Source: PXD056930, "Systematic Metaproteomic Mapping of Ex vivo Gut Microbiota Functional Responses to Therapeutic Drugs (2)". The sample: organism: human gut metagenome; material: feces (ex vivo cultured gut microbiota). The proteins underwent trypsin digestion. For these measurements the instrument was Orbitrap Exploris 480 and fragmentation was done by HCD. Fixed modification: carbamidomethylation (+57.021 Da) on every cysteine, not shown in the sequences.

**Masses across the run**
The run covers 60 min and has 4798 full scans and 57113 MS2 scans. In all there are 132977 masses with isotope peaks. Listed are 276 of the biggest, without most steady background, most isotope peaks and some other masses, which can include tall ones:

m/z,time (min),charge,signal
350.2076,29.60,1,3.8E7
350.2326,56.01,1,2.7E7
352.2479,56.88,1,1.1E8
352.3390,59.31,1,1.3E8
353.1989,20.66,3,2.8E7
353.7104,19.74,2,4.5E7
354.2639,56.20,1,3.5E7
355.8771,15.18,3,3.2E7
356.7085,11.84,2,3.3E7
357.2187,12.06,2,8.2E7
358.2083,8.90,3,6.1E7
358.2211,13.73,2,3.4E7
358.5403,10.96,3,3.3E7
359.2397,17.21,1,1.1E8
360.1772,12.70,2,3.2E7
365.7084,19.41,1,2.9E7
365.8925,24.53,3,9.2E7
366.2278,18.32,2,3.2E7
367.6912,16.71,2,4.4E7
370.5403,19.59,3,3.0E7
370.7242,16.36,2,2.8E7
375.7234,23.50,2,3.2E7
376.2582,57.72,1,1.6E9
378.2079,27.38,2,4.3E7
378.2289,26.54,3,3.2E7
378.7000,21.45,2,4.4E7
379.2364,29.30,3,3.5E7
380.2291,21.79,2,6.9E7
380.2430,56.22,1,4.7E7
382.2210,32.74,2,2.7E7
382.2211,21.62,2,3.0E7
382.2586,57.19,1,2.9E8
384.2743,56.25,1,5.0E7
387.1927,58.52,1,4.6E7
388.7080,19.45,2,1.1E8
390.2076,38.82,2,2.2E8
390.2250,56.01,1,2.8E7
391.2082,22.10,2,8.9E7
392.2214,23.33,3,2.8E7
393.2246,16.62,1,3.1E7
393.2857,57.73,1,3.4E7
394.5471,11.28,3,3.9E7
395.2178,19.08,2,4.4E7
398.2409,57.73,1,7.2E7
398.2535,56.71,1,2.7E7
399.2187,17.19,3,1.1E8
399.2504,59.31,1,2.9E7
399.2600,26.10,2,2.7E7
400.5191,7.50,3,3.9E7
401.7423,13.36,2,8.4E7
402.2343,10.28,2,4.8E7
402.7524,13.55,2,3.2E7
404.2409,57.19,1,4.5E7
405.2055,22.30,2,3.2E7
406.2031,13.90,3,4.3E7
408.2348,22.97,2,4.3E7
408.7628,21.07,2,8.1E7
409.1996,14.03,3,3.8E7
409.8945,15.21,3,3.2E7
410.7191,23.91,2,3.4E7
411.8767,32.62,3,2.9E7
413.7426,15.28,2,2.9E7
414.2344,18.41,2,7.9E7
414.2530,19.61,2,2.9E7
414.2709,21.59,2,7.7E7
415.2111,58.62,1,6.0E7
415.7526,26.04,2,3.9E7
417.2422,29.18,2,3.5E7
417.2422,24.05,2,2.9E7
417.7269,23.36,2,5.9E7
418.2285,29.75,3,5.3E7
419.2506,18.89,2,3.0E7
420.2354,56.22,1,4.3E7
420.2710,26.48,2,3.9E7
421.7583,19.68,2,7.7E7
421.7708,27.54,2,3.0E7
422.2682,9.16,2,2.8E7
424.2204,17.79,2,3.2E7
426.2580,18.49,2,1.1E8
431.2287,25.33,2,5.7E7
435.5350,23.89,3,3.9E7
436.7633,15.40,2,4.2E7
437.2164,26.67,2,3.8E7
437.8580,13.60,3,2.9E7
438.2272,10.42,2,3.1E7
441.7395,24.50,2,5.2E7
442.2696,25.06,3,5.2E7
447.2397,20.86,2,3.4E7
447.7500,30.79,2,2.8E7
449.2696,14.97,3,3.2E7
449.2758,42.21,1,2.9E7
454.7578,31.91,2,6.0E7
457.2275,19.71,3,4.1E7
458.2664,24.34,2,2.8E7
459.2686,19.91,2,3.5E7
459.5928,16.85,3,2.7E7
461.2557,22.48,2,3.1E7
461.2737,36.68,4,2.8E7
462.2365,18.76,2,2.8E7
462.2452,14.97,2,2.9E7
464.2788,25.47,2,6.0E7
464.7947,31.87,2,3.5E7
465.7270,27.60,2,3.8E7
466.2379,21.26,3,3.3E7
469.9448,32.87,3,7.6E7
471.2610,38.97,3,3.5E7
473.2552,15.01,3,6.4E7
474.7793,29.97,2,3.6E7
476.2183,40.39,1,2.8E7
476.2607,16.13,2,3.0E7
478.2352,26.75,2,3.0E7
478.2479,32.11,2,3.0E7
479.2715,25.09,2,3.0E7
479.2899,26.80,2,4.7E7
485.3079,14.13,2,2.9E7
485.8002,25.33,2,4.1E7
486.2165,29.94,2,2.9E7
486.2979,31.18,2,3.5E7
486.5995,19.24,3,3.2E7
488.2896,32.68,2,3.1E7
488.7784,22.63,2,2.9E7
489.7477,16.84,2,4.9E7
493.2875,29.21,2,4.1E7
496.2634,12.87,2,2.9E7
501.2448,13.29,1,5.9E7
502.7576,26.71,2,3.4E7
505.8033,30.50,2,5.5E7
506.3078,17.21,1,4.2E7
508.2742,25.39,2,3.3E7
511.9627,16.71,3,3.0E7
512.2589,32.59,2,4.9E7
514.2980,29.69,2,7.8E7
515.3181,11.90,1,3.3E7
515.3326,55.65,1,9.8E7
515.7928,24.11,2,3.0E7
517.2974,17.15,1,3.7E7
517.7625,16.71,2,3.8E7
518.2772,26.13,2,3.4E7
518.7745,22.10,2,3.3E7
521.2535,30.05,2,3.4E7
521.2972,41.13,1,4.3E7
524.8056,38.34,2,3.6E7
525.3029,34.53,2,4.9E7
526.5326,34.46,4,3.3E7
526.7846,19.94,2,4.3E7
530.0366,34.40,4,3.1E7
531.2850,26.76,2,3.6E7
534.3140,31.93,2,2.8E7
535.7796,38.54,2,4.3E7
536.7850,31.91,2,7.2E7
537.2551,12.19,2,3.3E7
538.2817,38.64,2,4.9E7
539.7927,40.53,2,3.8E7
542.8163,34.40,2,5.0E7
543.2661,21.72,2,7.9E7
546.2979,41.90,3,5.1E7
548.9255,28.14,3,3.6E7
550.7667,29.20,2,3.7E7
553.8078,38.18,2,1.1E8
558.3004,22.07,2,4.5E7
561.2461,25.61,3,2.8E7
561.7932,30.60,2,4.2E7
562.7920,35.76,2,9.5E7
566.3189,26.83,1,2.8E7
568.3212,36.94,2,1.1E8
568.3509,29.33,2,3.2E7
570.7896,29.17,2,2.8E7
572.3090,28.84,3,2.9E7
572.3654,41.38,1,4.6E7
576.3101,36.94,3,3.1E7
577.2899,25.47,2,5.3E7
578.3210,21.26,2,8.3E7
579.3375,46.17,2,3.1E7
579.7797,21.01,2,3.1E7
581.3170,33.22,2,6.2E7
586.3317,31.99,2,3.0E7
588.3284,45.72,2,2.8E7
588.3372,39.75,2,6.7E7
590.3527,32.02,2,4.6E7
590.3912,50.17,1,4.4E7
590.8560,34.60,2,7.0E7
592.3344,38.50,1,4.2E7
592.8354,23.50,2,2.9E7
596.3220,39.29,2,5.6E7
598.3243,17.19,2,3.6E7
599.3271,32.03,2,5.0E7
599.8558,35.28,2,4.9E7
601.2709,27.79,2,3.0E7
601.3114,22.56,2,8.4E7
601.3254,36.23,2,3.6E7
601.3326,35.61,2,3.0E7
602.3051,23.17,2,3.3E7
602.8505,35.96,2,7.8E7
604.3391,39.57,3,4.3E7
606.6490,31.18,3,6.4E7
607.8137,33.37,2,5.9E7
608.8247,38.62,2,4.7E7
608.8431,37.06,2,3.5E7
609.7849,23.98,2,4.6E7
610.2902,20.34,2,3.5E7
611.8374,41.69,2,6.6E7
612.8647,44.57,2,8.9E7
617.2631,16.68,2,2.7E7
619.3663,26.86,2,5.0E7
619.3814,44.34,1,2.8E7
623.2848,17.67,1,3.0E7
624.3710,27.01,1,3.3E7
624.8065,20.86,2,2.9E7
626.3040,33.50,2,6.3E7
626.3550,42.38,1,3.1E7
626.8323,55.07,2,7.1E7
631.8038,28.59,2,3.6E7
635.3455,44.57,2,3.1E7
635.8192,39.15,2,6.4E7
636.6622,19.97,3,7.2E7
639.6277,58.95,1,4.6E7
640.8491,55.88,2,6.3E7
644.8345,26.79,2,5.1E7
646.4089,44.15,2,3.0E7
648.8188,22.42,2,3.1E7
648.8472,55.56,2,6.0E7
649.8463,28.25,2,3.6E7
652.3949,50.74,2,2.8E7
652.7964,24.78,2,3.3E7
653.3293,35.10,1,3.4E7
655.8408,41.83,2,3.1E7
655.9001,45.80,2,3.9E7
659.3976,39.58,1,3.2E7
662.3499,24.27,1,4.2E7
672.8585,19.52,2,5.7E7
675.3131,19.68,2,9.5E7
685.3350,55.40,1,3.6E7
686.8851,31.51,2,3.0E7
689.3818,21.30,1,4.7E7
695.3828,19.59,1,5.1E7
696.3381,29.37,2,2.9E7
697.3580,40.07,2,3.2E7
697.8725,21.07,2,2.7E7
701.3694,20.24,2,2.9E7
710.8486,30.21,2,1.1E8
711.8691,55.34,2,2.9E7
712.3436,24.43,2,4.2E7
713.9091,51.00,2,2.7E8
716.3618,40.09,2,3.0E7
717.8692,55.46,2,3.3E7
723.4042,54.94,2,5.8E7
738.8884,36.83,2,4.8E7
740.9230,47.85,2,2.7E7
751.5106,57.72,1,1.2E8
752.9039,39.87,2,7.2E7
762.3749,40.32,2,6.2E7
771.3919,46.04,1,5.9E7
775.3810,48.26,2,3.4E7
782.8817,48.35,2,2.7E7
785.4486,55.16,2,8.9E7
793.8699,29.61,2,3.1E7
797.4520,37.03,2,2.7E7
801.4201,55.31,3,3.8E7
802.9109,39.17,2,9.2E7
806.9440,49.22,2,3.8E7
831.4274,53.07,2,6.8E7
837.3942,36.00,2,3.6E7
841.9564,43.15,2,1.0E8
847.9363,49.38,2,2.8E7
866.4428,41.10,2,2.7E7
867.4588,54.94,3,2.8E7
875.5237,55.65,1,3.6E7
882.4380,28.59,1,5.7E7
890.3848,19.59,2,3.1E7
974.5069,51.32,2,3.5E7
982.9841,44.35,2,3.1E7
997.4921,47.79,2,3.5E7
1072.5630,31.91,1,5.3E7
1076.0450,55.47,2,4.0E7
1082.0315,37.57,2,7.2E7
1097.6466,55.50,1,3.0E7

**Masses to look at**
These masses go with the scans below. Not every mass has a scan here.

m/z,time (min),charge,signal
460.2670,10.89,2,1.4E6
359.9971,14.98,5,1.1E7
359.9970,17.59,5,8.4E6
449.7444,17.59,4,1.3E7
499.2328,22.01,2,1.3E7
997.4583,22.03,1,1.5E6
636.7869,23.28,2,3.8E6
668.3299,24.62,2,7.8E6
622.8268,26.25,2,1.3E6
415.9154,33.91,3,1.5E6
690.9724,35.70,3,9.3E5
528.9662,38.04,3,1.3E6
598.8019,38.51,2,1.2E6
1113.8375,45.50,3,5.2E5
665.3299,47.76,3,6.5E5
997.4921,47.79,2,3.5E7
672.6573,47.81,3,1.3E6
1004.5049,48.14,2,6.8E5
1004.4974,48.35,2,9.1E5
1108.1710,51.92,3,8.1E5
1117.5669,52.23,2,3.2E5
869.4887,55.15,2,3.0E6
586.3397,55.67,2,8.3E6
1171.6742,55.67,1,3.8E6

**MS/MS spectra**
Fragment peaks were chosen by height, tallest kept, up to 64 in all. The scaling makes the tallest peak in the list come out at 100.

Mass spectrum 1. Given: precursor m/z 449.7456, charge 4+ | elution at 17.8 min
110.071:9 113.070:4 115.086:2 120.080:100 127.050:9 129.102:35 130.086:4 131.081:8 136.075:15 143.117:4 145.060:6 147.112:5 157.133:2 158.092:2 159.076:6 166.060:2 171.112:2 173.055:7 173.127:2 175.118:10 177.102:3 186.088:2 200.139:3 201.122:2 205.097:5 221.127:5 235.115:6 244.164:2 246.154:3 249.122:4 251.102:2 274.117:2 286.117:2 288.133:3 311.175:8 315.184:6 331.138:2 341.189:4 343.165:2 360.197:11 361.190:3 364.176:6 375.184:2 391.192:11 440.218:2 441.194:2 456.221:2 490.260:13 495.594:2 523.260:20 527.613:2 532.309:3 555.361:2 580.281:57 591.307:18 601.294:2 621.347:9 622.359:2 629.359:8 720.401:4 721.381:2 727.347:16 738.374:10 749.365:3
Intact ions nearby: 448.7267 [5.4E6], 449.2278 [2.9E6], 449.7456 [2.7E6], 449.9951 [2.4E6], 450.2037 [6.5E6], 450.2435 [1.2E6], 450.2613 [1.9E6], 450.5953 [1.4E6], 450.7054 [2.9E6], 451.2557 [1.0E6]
Peak annotations: 129.10 y1-H2O; 621.35 b12++; 110.07 immonium H; 147.11 y1; 130.09 y1-NH3; 341.19 y3; 749.37 y7; 375.18 y7++; 527.61 y15+++; 456.22 y4
Best hit: SKPHVNIGTIGHVDHGK [0.25]; or TKPHVNVGTIGHVDHGK [0.25]; or TK(me)PHANIGTIGHVDHGK [0.10]; or anything else [0.40]

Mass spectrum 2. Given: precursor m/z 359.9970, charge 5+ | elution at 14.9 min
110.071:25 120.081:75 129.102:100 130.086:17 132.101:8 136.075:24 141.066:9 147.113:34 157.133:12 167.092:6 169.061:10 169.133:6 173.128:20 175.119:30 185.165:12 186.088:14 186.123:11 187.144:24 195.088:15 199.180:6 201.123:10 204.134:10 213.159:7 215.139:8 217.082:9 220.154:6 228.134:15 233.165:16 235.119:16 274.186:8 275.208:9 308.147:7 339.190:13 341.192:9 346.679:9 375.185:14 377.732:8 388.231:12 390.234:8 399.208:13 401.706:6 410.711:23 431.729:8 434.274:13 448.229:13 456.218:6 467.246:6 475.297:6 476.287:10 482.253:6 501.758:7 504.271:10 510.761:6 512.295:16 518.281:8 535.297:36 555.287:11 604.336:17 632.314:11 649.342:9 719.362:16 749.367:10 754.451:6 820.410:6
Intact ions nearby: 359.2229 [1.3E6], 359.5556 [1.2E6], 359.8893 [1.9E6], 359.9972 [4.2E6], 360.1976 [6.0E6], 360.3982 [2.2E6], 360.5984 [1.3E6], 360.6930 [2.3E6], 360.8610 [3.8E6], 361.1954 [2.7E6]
Peak annotations: no assignments
Best hit: no peptide assigned

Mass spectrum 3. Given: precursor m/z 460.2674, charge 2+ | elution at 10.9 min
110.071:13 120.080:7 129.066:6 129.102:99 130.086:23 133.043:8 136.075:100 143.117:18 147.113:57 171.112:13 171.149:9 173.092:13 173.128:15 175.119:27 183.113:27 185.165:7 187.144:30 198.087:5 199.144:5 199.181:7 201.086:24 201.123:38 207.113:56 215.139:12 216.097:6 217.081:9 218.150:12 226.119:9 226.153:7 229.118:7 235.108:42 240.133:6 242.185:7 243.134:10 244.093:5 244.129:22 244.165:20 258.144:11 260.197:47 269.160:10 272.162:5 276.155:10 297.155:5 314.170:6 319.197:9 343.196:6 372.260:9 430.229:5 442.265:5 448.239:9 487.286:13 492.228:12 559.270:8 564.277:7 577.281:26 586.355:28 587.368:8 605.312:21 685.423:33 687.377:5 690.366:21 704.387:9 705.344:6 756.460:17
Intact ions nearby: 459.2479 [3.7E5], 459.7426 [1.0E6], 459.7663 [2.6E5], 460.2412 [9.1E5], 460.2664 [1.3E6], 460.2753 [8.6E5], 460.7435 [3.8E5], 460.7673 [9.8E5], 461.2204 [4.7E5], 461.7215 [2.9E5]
Peak annotations: 136.08 immonium Y; 129.10 y1-H2O; 147.11 y1; 207.11 a2; 235.11 b2; 685.42 y6; 586.36 y5; 130.09 y1-NH3; 244.17 y2; 756.46 y7; 487.29 y4; 372.26 y3; 226.15 y2-H2O; 343.20 int(VDK); 314.17 int(VVD); 442.27 int(VVDK)
Best hit: YAVVDKPK [0.99]

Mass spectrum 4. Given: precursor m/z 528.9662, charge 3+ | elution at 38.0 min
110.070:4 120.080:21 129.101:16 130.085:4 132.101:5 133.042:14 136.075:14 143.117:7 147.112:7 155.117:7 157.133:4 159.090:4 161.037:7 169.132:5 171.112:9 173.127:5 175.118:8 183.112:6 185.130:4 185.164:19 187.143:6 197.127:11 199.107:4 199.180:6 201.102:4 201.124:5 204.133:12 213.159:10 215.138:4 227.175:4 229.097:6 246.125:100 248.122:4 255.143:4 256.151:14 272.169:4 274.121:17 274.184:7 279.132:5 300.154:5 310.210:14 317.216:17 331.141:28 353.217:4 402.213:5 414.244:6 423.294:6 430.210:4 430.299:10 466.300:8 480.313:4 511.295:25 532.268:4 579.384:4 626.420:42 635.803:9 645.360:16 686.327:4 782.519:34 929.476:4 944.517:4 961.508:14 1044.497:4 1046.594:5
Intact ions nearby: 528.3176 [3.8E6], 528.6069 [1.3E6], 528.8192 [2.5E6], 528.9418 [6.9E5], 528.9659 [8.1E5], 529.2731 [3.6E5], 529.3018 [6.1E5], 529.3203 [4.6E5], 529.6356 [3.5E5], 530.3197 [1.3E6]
Peak annotations: 511.30 y5; 120.08 immonium F; 961.51 b9; 256.15 y5++; 197.13 b2-H2O; 175.12 y1; 414.24 y4; 187.14 a2; 215.14 b2; 255.14 y2-NH3; 272.17 y2
Best hit: TLGRFELSGIPAAPR [0.90]

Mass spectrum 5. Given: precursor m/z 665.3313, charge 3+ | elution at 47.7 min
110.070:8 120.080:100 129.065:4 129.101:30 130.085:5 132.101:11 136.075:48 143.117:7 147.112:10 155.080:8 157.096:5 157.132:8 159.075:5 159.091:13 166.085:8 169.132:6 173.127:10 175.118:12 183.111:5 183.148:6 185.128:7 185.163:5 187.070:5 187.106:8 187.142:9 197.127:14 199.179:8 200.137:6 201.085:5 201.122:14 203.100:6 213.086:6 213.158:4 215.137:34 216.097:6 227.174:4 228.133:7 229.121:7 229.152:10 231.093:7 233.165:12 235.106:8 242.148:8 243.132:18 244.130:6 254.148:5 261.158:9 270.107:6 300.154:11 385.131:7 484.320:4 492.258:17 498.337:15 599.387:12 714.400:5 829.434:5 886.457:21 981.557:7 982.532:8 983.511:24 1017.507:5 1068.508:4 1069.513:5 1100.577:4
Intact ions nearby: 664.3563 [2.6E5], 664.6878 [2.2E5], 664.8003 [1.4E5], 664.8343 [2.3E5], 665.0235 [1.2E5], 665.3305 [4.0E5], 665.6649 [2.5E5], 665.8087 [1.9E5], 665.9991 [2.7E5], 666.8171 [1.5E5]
Peak annotations: 120.08 immonium F; 136.08 immonium Y; 215.14 a2; 983.51 y9; 886.46 y8; 243.13 b2; 492.26 y9++; 498.34 y4; 175.12 y1; 599.39 y5; 155.08 int(PG); 199.18 int(LL-CO); 385.13 int(PGDD); 270.11 int(PGD); 829.43 y7; 227.17 int(LL)
Best hit: ELLTEYDFPGDDTPIIR [0.90]

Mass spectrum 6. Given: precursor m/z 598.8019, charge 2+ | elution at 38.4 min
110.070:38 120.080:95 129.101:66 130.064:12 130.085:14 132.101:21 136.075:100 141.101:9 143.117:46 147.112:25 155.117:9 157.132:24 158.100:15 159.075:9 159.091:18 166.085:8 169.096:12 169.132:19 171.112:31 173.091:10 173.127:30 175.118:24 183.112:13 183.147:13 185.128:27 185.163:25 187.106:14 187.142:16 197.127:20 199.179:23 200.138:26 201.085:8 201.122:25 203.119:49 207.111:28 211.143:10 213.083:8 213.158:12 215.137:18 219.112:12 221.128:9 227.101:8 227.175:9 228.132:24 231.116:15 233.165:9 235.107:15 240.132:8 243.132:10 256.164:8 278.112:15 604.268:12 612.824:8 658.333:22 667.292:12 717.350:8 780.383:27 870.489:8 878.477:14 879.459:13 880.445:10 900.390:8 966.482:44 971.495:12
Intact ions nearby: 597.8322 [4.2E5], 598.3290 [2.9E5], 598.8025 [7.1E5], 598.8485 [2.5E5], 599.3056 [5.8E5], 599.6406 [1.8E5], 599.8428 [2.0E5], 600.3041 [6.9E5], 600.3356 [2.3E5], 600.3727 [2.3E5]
Peak annotations: 120.08 immonium F; 203.12 a2; 966.48 y8; 780.38 y6; 175.12 y1; 231.12 b2; 879.46 y7; 667.29 y5
Best hit: MVSVLEESFR [0.80]; or anything else [0.20]

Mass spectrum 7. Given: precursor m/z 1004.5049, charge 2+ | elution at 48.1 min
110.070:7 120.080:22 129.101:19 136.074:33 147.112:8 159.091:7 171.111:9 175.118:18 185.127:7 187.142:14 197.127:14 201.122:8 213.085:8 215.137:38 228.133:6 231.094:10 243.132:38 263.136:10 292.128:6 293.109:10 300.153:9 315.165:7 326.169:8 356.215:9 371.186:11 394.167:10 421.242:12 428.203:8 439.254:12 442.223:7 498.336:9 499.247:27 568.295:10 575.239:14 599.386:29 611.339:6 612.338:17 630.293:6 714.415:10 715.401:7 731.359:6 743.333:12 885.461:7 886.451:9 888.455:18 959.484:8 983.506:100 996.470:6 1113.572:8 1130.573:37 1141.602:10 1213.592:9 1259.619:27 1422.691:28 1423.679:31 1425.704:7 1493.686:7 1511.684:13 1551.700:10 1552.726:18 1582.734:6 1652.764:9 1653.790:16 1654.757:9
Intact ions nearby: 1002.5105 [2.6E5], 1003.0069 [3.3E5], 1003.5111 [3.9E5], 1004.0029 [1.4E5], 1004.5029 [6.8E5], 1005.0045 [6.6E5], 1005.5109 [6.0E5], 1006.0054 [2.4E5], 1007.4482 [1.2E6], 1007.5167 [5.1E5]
Peak annotations: no assignments
Best hit: no peptide assigned

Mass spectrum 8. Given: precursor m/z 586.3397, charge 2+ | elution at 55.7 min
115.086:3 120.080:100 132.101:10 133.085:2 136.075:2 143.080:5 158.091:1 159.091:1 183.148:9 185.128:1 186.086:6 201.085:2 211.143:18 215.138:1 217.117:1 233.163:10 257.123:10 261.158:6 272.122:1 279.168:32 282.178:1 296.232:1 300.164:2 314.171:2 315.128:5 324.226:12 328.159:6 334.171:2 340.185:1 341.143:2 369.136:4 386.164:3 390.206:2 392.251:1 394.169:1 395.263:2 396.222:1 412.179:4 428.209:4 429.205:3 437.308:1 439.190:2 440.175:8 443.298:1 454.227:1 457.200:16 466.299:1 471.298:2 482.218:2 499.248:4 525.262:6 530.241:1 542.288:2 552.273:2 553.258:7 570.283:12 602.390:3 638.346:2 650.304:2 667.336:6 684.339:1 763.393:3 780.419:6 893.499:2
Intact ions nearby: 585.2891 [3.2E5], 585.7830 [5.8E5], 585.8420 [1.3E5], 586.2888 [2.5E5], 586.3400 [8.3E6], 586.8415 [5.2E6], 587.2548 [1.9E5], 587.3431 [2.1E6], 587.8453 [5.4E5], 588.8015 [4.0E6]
Peak annotations: 120.08 immonium F; 279.17 y2; 211.14 int(IP); 457.20 b5; 324.23 int(IPI); 570.28 b6; 132.10 y1; 257.12 b3; 183.15 int(IP-CO); 440.18 b5-NH3; 553.26 b6-NH3; 328.16 b4; 780.42 b8; 261.16 y2-H2O; 667.34 b7; 186.09 int(AN); 315.13 int(NAE); 143.08 b2; 428.21 int(NAEI); 115.09 a2; 386.16 int(ANAE); 602.39 y5; 429.21 a5; 763.39 b8-NH3; 650.30 b7-NH3; 542.29 a6; 552.27 b6-H2O; 314.17 int(AEI); 439.19 b5-H2O; 300.16 a4; 201.09 int(AE); 893.50 b9; 392.25 y3; 158.09 int(AN-CO); 437.31 int(IPII); 340.19 int(EIP)
Best hit: AANAEIPIIFL [0.99]

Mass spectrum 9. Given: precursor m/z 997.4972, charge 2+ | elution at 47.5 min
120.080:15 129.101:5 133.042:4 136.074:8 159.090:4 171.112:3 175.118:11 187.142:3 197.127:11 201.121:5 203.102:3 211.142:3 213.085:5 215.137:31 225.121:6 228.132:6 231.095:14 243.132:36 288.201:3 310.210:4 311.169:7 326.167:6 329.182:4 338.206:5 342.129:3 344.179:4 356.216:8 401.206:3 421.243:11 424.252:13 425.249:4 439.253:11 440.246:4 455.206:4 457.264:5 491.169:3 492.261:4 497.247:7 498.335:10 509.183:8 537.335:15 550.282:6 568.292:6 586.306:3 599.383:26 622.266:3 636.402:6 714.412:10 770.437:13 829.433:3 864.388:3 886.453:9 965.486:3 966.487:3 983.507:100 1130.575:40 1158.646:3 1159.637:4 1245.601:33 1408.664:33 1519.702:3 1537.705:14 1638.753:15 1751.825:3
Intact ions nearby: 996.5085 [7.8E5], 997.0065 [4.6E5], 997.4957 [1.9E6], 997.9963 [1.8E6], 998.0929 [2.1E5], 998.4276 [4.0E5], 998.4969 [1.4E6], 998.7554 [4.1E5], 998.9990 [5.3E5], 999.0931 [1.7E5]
The same neutral mass as scan 5, at another charge and at about the same time. The peaks in common include scan 5's b2, y1, y4, y5, y7, y8, y9 and y9++.
Peak annotations: 983.51 y9; 1130.58 y10; 243.13 b2; 1245.60 y11; 1408.66 y12; 215.14 a2; 599.38 y5; 120.08 immonium F; 1638.75 y14; 1537.71 y13; 231.10 int(TE); 439.25 b4-H2O; 175.12 y1; 714.41 y6; 498.34 y4; 886.45 y8; 509.18 int(TEYD); 136.07 immonium Y; 356.22 b3; 326.17 int(LTE-H2O); 225.12 b2-H2O; 568.29 b5-H2O; 338.21 b3-H2O; 213.09 int(TE-H2O); 457.26 b4; 344.18 int(LTE); 492.26 y9++; 586.31 b5; 966.49 y9-NH3; 203.10 int(TE-CO); 211.14 int(PI); 1519.70 y13-H2O; 1751.83 y15; 829.43 y7; 288.20 y2; 864.39 b7
Best hit: ELLTEYDFPGDDTPIIR [0.99]

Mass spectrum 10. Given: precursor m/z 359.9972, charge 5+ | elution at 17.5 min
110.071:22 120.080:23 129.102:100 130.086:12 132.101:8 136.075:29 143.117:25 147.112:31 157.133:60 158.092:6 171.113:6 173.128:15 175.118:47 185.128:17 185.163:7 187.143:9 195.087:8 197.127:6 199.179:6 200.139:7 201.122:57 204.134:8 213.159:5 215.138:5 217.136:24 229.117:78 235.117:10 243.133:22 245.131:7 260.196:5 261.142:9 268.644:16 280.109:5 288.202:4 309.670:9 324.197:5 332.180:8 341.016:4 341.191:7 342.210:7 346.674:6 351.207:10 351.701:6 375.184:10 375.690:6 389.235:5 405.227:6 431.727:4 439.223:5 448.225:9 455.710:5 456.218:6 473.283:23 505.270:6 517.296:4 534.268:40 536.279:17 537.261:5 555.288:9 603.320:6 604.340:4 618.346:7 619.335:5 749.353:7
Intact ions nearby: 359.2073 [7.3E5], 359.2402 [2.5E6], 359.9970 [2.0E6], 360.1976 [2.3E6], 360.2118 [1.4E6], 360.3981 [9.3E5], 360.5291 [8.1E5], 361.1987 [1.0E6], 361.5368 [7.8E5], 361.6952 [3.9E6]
Peak annotations: 129.10 y1-H2O; 147.11 y1; 110.07 immonium H; 130.09 y1-NH3; 375.18 y7++; 555.29 y5; 204.13 y2; 332.18 b6++; 341.19 y3; 346.67 y6++; 456.22 y4; 431.73 y8++
Best hit: SKPHVNIGTIGHVDHGK [0.80]; or TKPHVNVGTIGHVDHGK [0.05]; or anything else [0.15]

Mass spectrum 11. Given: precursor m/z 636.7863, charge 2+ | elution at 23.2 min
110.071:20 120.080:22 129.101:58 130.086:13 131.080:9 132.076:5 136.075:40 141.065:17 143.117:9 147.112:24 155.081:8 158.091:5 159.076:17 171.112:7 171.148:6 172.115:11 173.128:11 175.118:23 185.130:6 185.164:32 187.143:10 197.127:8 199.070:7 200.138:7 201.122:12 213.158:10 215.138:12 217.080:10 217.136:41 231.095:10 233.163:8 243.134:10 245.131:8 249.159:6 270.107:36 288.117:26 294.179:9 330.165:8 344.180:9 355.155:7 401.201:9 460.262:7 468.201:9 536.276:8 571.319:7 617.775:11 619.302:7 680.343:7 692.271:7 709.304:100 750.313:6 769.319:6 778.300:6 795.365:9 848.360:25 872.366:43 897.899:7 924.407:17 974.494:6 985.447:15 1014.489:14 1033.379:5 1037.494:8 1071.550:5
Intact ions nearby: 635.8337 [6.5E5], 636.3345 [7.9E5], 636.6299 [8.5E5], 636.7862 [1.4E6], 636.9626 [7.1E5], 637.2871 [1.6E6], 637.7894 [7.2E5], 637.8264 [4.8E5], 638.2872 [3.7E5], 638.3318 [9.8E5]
Peak annotations: 709.30 y5; 872.37 y6; 136.08 immonium Y; 270.11 b3-H2O; 288.12 b3; 175.12 y1; 159.08 b2; 141.07 b2-H2O; 985.45 y7; 131.08 a2; 401.20 b4; 330.17 int(SEL); 355.16 y5++; 692.27 y5-NH3; 158.09 y1-NH3
Best hit: ASELYPNCYR [0.99]

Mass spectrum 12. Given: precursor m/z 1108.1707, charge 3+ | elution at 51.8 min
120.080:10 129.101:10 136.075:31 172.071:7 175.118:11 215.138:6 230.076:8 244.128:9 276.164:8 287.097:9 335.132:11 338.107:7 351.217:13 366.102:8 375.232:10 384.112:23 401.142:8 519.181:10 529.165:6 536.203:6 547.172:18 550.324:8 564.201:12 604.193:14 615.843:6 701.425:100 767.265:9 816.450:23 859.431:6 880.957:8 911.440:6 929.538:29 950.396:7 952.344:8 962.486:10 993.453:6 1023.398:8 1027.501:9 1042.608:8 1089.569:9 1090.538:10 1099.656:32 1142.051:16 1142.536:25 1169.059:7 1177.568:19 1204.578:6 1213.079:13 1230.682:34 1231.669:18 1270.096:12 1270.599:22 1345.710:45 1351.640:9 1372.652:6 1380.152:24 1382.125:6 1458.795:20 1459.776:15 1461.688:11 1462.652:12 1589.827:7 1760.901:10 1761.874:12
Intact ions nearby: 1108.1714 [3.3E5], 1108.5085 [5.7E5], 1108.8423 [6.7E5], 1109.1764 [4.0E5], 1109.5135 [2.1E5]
Peak annotations: 701.43 y6; 1345.71 y12; 1230.68 y11; 1099.66 y10; 136.08 immonium Y; 929.54 y8; 1380.15 y25++; 384.11 b5-NH3; 816.45 y7; 1270.60 y23++ M+1; 1458.80 y13; 1177.57 y21++; 547.17 b6-NH3; 1142.05 y20++; 604.19 b7-NH3; 351.22 y6++; 1213.08 y22++; 564.20 b6; 1270.10 y23++; 1461.69 y26++; 175.12 y1; 335.13 int(GNY); 962.49 y17++; 1760.90 y16; 375.23 y3; 287.10 b4; 1351.64 y24++; 244.13 int(AAT); 767.27 b8-NH3; 880.96 y16++; 550.32 y10++; 401.14 b5; 230.08 b3; 952.34 b10-NH3; 276.16 y2; 1042.61 y9; 1169.06 y21-NH3++; 1589.83 y14; 172.07 int(GN); 1204.58 y22-NH3++; 615.84 y11++
Best hit: GGDGNYGYNAATEEYGNMIDMGILDPTKVTR [0.99]

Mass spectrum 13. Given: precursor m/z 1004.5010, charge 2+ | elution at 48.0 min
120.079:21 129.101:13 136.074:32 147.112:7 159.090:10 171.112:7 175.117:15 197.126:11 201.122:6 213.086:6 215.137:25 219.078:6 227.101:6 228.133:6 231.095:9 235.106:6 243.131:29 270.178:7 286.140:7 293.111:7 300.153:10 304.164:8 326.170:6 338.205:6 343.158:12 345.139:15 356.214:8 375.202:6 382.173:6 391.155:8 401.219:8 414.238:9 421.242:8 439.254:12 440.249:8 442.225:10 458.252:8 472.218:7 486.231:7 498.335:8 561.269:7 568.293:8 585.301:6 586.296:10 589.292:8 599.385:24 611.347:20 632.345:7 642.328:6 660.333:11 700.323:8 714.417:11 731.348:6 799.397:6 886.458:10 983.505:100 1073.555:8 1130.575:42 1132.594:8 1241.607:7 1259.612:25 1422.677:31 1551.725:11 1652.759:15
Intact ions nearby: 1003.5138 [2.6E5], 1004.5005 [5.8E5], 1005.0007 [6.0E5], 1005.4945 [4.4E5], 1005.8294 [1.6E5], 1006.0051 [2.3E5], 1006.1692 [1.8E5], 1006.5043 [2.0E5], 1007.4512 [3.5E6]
Peak annotations: no assignments
Best hit: no confident match

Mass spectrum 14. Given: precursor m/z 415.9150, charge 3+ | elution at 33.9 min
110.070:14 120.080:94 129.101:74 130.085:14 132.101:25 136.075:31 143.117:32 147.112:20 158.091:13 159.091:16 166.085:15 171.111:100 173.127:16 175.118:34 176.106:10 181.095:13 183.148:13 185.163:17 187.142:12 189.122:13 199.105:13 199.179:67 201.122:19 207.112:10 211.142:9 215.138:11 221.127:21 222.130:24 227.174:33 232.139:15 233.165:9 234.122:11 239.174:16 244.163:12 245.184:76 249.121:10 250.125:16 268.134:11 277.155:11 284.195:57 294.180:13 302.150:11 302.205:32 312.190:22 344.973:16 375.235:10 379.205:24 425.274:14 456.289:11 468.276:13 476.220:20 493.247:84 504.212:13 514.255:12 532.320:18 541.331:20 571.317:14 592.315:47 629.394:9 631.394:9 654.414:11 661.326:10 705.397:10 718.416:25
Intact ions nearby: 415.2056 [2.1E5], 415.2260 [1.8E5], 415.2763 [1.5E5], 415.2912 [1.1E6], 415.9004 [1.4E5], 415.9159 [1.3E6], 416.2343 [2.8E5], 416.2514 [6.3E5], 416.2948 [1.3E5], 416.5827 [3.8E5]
Peak annotations: 120.08 immonium F; 493.25 y4; 592.32 y5; 175.12 y1; 379.21 y3; 312.19 int(PTL); 541.33 b5; 476.22 y4-NH3; 232.14 y2; 425.27 int(PTLL); 158.09 y1-NH3; 294.18 int(PTL-H2O); 654.41 b6; 705.40 y6
Best hit: TKPTLLVNFGR [0.98]

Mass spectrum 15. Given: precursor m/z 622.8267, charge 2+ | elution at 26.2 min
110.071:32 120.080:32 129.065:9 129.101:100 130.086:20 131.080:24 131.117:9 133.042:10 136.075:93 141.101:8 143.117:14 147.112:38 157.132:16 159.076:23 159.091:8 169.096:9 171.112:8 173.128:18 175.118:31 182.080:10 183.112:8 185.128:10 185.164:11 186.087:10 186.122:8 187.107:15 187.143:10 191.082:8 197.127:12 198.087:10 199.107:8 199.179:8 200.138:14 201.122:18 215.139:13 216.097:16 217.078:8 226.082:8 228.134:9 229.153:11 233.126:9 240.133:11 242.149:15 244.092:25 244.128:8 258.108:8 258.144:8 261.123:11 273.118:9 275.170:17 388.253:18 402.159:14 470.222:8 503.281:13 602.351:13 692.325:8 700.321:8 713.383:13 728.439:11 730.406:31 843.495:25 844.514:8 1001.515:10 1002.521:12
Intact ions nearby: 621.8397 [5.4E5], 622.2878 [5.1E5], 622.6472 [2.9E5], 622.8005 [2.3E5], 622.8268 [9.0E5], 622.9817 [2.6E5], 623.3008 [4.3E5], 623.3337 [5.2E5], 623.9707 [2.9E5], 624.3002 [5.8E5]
Peak annotations: 129.10 y1-H2O; 147.11 y1; 730.41 y7; 843.50 y8; 131.08 a2; 159.08 b2; 130.09 y1-NH3; 201.12 y2-NH3; 388.25 y4; 275.17 y3; 242.15 int(IGA); 200.14 y2-H2O; 402.16 b4; 713.38 y7-NH3; 503.28 y5; 602.35 y6; 273.12 b3; 258.14 y3-NH3
Best hit: SANEIQVDIGAK [0.99]

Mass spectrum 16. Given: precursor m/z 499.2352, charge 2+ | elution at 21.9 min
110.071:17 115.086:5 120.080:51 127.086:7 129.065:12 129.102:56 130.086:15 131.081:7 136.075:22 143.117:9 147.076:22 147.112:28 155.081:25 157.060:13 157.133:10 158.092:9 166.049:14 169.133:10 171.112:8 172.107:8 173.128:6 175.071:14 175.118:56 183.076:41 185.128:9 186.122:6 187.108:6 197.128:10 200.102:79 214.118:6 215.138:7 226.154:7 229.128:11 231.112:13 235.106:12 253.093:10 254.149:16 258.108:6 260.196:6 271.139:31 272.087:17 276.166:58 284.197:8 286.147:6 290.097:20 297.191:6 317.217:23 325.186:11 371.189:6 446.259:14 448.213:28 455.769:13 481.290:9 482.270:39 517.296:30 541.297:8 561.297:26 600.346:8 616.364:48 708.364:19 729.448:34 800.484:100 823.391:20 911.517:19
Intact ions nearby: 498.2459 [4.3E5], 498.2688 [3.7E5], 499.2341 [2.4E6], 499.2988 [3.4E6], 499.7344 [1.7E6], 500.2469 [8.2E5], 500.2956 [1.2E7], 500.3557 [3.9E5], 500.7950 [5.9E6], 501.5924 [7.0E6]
Peak annotations: 276.17 y2; 175.12 y1; 120.08 immonium F; 448.21 y4; 561.30 y5; 147.08 a2; 823.39 y7; 290.10 b3; 708.36 y6; 272.09 b3-H2O; 175.07 b2; 157.06 b2-H2O; 158.09 y1-NH3
Best hit: SSDFLGDTR [0.99]

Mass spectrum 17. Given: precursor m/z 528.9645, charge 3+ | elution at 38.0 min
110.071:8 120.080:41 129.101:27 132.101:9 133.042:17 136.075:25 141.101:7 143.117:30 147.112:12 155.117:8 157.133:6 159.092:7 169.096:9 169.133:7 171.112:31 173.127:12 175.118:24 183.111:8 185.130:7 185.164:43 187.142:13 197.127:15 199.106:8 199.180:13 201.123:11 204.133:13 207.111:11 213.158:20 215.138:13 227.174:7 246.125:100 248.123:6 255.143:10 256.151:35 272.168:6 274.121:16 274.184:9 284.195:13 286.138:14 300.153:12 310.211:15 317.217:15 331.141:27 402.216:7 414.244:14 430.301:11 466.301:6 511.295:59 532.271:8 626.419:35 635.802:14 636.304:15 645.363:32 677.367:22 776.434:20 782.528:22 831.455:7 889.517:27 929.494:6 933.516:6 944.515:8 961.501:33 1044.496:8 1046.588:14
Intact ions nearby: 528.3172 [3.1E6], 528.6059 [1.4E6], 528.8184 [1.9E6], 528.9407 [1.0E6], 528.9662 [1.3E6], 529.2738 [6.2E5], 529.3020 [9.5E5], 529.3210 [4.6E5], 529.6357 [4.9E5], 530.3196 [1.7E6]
Same precursor as scan 4 and at about the same time. The peaks in common include that scan's b2, b9, y1, y2, y4, y5 and y5++.
Peak annotations: 511.30 y5; 120.08 immonium F; 256.15 y5++; 961.50 b9; 175.12 y1; 677.37 y13-NH3++; 197.13 b2-H2O; 414.24 y4; 187.14 a2; 215.14 b2; 255.14 y2-NH3; 272.17 y2
Best hit: TLGRFELSGIPAAPR [0.90]

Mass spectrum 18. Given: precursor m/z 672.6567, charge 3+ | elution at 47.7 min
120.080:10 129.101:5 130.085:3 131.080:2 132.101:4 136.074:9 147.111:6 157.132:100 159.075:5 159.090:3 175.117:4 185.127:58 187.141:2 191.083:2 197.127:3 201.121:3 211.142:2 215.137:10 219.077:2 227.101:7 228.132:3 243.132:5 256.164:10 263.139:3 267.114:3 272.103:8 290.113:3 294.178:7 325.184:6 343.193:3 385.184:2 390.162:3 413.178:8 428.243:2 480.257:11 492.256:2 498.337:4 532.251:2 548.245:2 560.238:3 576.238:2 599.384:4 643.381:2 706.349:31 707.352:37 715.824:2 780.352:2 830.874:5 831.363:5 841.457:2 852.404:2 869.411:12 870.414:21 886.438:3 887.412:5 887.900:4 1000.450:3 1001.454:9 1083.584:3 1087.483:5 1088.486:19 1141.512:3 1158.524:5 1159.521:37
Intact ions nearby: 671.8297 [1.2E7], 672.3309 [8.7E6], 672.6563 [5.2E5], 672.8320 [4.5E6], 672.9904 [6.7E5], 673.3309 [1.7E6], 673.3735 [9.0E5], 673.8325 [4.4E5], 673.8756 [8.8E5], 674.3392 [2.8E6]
Peak annotations: 120.08 immonium F; 215.14 a2; 136.07 immonium Y; 887.41 y15++; 243.13 b2; 830.87 y14++; 498.34 y4; 175.12 y1; 599.38 y5; 715.82 y12++; 780.35 y13++; 492.26 y9++
Best hit: ELLTEYDFPGDDTPIIR with a sodium ion in place of a proton (+21.982 Da); the site is not settled [0.40]; or anything else [0.60]

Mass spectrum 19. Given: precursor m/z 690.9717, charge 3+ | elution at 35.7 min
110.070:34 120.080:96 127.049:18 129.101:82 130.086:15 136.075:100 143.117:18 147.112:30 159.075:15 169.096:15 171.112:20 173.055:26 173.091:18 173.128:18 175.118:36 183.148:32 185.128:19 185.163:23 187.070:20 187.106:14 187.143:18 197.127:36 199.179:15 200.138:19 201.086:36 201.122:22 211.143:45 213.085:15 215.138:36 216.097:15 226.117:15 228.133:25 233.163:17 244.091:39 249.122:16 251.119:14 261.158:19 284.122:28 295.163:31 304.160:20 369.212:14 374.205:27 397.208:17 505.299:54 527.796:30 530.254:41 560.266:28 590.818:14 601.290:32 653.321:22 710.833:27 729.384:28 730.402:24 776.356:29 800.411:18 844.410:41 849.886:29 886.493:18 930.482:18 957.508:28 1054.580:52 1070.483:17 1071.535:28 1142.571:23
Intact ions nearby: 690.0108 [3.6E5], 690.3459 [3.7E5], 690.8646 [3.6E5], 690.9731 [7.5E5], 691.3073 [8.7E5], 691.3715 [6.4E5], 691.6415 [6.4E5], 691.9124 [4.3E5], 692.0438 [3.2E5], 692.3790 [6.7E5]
Peak annotations: 136.08 immonium Y; 120.08 immonium F; 844.41 y7; 530.25 y4; 244.09 b3; 175.12 y1; 601.29 y5; 776.36 y13++; 849.89 y14++; 729.38 y6; 1071.54 y9; 710.83 y12++; 173.06 b2; 1142.57 y10; 653.32 y11++; 304.16 y2; 216.10 a3
Best hit: GDAEFMDYANIDKAPEER [0.99]

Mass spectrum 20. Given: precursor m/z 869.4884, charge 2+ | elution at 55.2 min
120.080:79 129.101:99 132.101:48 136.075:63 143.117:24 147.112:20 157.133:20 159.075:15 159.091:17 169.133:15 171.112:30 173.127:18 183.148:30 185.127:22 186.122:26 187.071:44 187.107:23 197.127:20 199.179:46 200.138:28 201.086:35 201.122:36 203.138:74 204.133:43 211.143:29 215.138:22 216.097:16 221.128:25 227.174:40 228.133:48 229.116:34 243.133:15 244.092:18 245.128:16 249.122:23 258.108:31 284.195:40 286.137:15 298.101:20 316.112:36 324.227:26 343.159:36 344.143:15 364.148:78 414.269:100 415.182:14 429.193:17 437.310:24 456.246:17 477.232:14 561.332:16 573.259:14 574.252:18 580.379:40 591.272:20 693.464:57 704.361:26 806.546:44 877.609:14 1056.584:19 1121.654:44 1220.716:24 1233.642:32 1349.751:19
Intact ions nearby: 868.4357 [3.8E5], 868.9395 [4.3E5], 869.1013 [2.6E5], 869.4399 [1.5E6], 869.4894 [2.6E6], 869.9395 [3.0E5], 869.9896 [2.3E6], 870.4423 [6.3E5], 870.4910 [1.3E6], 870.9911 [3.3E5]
Peak annotations: 203.14 y2; 693.46 b7; 132.10 y1; 1121.65 b11; 806.55 b8; 580.38 b6; 1220.72 b12; 185.13 y2-H2O; 1349.75 b13; 561.33 b11++
Best hit: AGKPLLIIAEDVEGEAL [0.99]

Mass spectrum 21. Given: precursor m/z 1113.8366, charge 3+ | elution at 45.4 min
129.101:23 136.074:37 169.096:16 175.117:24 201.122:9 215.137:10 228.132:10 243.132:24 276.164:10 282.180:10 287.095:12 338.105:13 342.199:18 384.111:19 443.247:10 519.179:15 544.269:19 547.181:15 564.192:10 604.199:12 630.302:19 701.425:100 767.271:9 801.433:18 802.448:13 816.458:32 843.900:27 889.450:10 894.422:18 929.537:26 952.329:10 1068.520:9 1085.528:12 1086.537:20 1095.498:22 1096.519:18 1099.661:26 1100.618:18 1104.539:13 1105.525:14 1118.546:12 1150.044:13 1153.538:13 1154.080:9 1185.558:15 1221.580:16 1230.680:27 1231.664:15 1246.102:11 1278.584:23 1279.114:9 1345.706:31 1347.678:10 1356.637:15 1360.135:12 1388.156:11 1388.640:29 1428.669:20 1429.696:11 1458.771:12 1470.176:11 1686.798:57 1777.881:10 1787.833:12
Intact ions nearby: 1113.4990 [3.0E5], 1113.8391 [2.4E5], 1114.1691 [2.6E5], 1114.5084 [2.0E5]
Compared with scan 12, this peptide measures about 17.00 Da heavier. Shared peaks include that scan's y2, y6, y7, y8, y10, y11, y12 and y13. Shifted by that mass, divided by the ion's charge: that scan's y16 to 1777.88, y16++ to 889.45, y22++ to 1221.58, y23++ to 1278.58, y24++ to 1360.14.
Peak annotations: 701.43 y6; 136.07 immonium Y; 816.46 y7; 1345.71 y12; 1388.64 y25++; 1230.68 y11; 1099.66 y10; 929.54 y8; 175.12 y1; 1278.58 y23++; 384.11 b5-NH3; 342.20 int(ILD); 1221.58 y22++; 547.18 b6-NH3; 1356.64 y25-CH4SO++; 1458.77 y13; 604.20 b7-NH3; 287.10 b4; 1360.14 y24++; 1470.18 y26++; 1777.88 y16; 276.16 y2; 889.45 y16++; 952.33 b10-NH3; 201.12 int(VT); 767.27 b8-NH3
Best hit: GGDGNYGYNAATEEYGN(deam)M(ox)IDMGILDPTKVTR [0.80]; or GGDGNYGYN(deam)AATEEYGNM(ox)IDMGILDPTKVTR [0.10]

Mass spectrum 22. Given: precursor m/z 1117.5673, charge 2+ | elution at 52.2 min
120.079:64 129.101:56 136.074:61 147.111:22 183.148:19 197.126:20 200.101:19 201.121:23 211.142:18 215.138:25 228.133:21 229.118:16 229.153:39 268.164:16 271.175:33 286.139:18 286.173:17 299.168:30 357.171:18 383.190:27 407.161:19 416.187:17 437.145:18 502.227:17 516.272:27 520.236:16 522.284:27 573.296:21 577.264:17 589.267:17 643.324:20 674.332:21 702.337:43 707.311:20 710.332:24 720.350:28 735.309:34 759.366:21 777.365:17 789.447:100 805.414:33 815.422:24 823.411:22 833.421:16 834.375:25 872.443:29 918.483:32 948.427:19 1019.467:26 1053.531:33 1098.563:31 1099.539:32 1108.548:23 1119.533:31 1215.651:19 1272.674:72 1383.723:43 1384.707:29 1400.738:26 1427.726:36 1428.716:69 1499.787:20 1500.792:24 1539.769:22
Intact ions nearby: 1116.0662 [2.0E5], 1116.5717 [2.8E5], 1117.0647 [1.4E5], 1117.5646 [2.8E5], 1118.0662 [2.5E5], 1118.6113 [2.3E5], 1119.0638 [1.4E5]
Peak annotations: 789.45 y7; 1272.67 y12; 120.08 immonium F; 129.10 y1-H2O; 1383.72 y13-NH3; 735.31 b7; 271.18 a4; 918.48 y8; 1098.56 y10-H2O; 299.17 b4; 522.28 y4; 383.19 int(PAVD); 1019.47 b10; 1400.74 y13; 834.38 b8; 1500.79 y14 M+1; 815.42 y15-NH3++; 1108.55 parent-H2O++; 147.11 y1; 228.13 int(AGV); 1499.79 y14; 707.31 a7; 1215.65 y11; 200.10 b3; 437.15 int(ECF); 286.14 int(GVE); 357.17 int(AGVE); 268.16 int(PAV)
Best hit: AAGVECFVQGVPTEPAVDLFK [0.99]

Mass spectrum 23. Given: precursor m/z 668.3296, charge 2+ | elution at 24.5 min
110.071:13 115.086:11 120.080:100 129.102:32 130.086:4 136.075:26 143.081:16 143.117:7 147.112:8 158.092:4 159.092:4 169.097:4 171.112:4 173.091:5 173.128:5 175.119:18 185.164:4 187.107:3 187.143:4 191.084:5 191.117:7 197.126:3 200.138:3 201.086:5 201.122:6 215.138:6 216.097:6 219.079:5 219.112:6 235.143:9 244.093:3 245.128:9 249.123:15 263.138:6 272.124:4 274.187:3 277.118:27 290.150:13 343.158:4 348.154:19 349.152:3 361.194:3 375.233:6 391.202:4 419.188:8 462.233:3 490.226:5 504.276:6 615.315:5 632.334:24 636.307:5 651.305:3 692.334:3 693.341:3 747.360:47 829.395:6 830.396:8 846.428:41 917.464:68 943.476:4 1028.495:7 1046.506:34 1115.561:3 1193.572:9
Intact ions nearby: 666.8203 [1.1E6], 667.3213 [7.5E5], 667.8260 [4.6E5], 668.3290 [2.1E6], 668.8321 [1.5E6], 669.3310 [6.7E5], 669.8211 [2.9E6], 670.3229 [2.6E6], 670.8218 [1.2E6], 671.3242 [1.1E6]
Peak annotations: 120.08 immonium F; 917.46 y8; 747.36 y6; 846.43 y7; 1046.51 y9; 277.12 int(FE); 632.33 y5; 348.15 int(AFE); 175.12 y1; 143.08 b2; 249.12 int(FE-CO); 290.15 b3; 115.09 a2; 1193.57 y10; 419.19 b4; 1028.50 y9-H2O; 191.12 int(AF-CO); 143.12 int(AV-CO); 201.12 int(TV); 375.23 y3; 504.28 y4; 219.11 int(AF); 829.40 y7-NH3; 216.10 int(DQ-CO); 490.23 b5; 201.09 int(EA); 173.09 int(EA-CO); 173.13 int(TV-CO); 171.11 int(AV); 343.16 int(VDQ); 158.09 y1-NH3; 244.09 int(DQ); 274.19 y2; 462.23 a5
Best hit: AAFEAVDQETVR [0.99]

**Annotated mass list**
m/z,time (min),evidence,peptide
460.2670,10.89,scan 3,YAVVDKPK
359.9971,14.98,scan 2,unassigned
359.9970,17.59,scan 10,SKPHVNIGTIGHVDHGK (uncertain)
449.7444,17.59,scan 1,SKPHVNIGTIGHVDHGK (only a guess)
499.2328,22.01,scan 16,SSDFLGDTR
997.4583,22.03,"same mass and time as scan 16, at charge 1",SSDFLGDTR
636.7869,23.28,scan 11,ASELYPNCYR
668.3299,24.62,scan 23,AAFEAVDQETVR
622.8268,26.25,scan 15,SANEIQVDIGAK
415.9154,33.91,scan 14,TKPTLLVNFGR
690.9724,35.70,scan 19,GDAEFMDYANIDKAPEER
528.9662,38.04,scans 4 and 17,TLGRFELSGIPAAPR
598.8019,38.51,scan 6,MVSVLEESFR (uncertain)
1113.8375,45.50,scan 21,GGDGNYGYNAATEEYGN(deam)M(ox)IDMGILDPTKVTR (site uncertain)
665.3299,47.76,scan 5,ELLTEYDFPGDDTPIIR
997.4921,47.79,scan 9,ELLTEYDFPGDDTPIIR
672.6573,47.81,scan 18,"ELLTEYDFPGDDTPIIR, carrying a sodium ion in place of a proton (+21.982 Da) at an undetermined site (only a guess)"
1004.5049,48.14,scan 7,unassigned
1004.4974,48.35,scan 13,unassigned
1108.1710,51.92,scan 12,GGDGNYGYNAATEEYGNMIDMGILDPTKVTR
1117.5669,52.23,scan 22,AAGVECFVQGVPTEPAVDLFK
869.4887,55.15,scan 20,AGKPLLIIAEDVEGEAL
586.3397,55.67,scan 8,AANAEIPIIFL
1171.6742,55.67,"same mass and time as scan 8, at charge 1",AANAEIPIIFL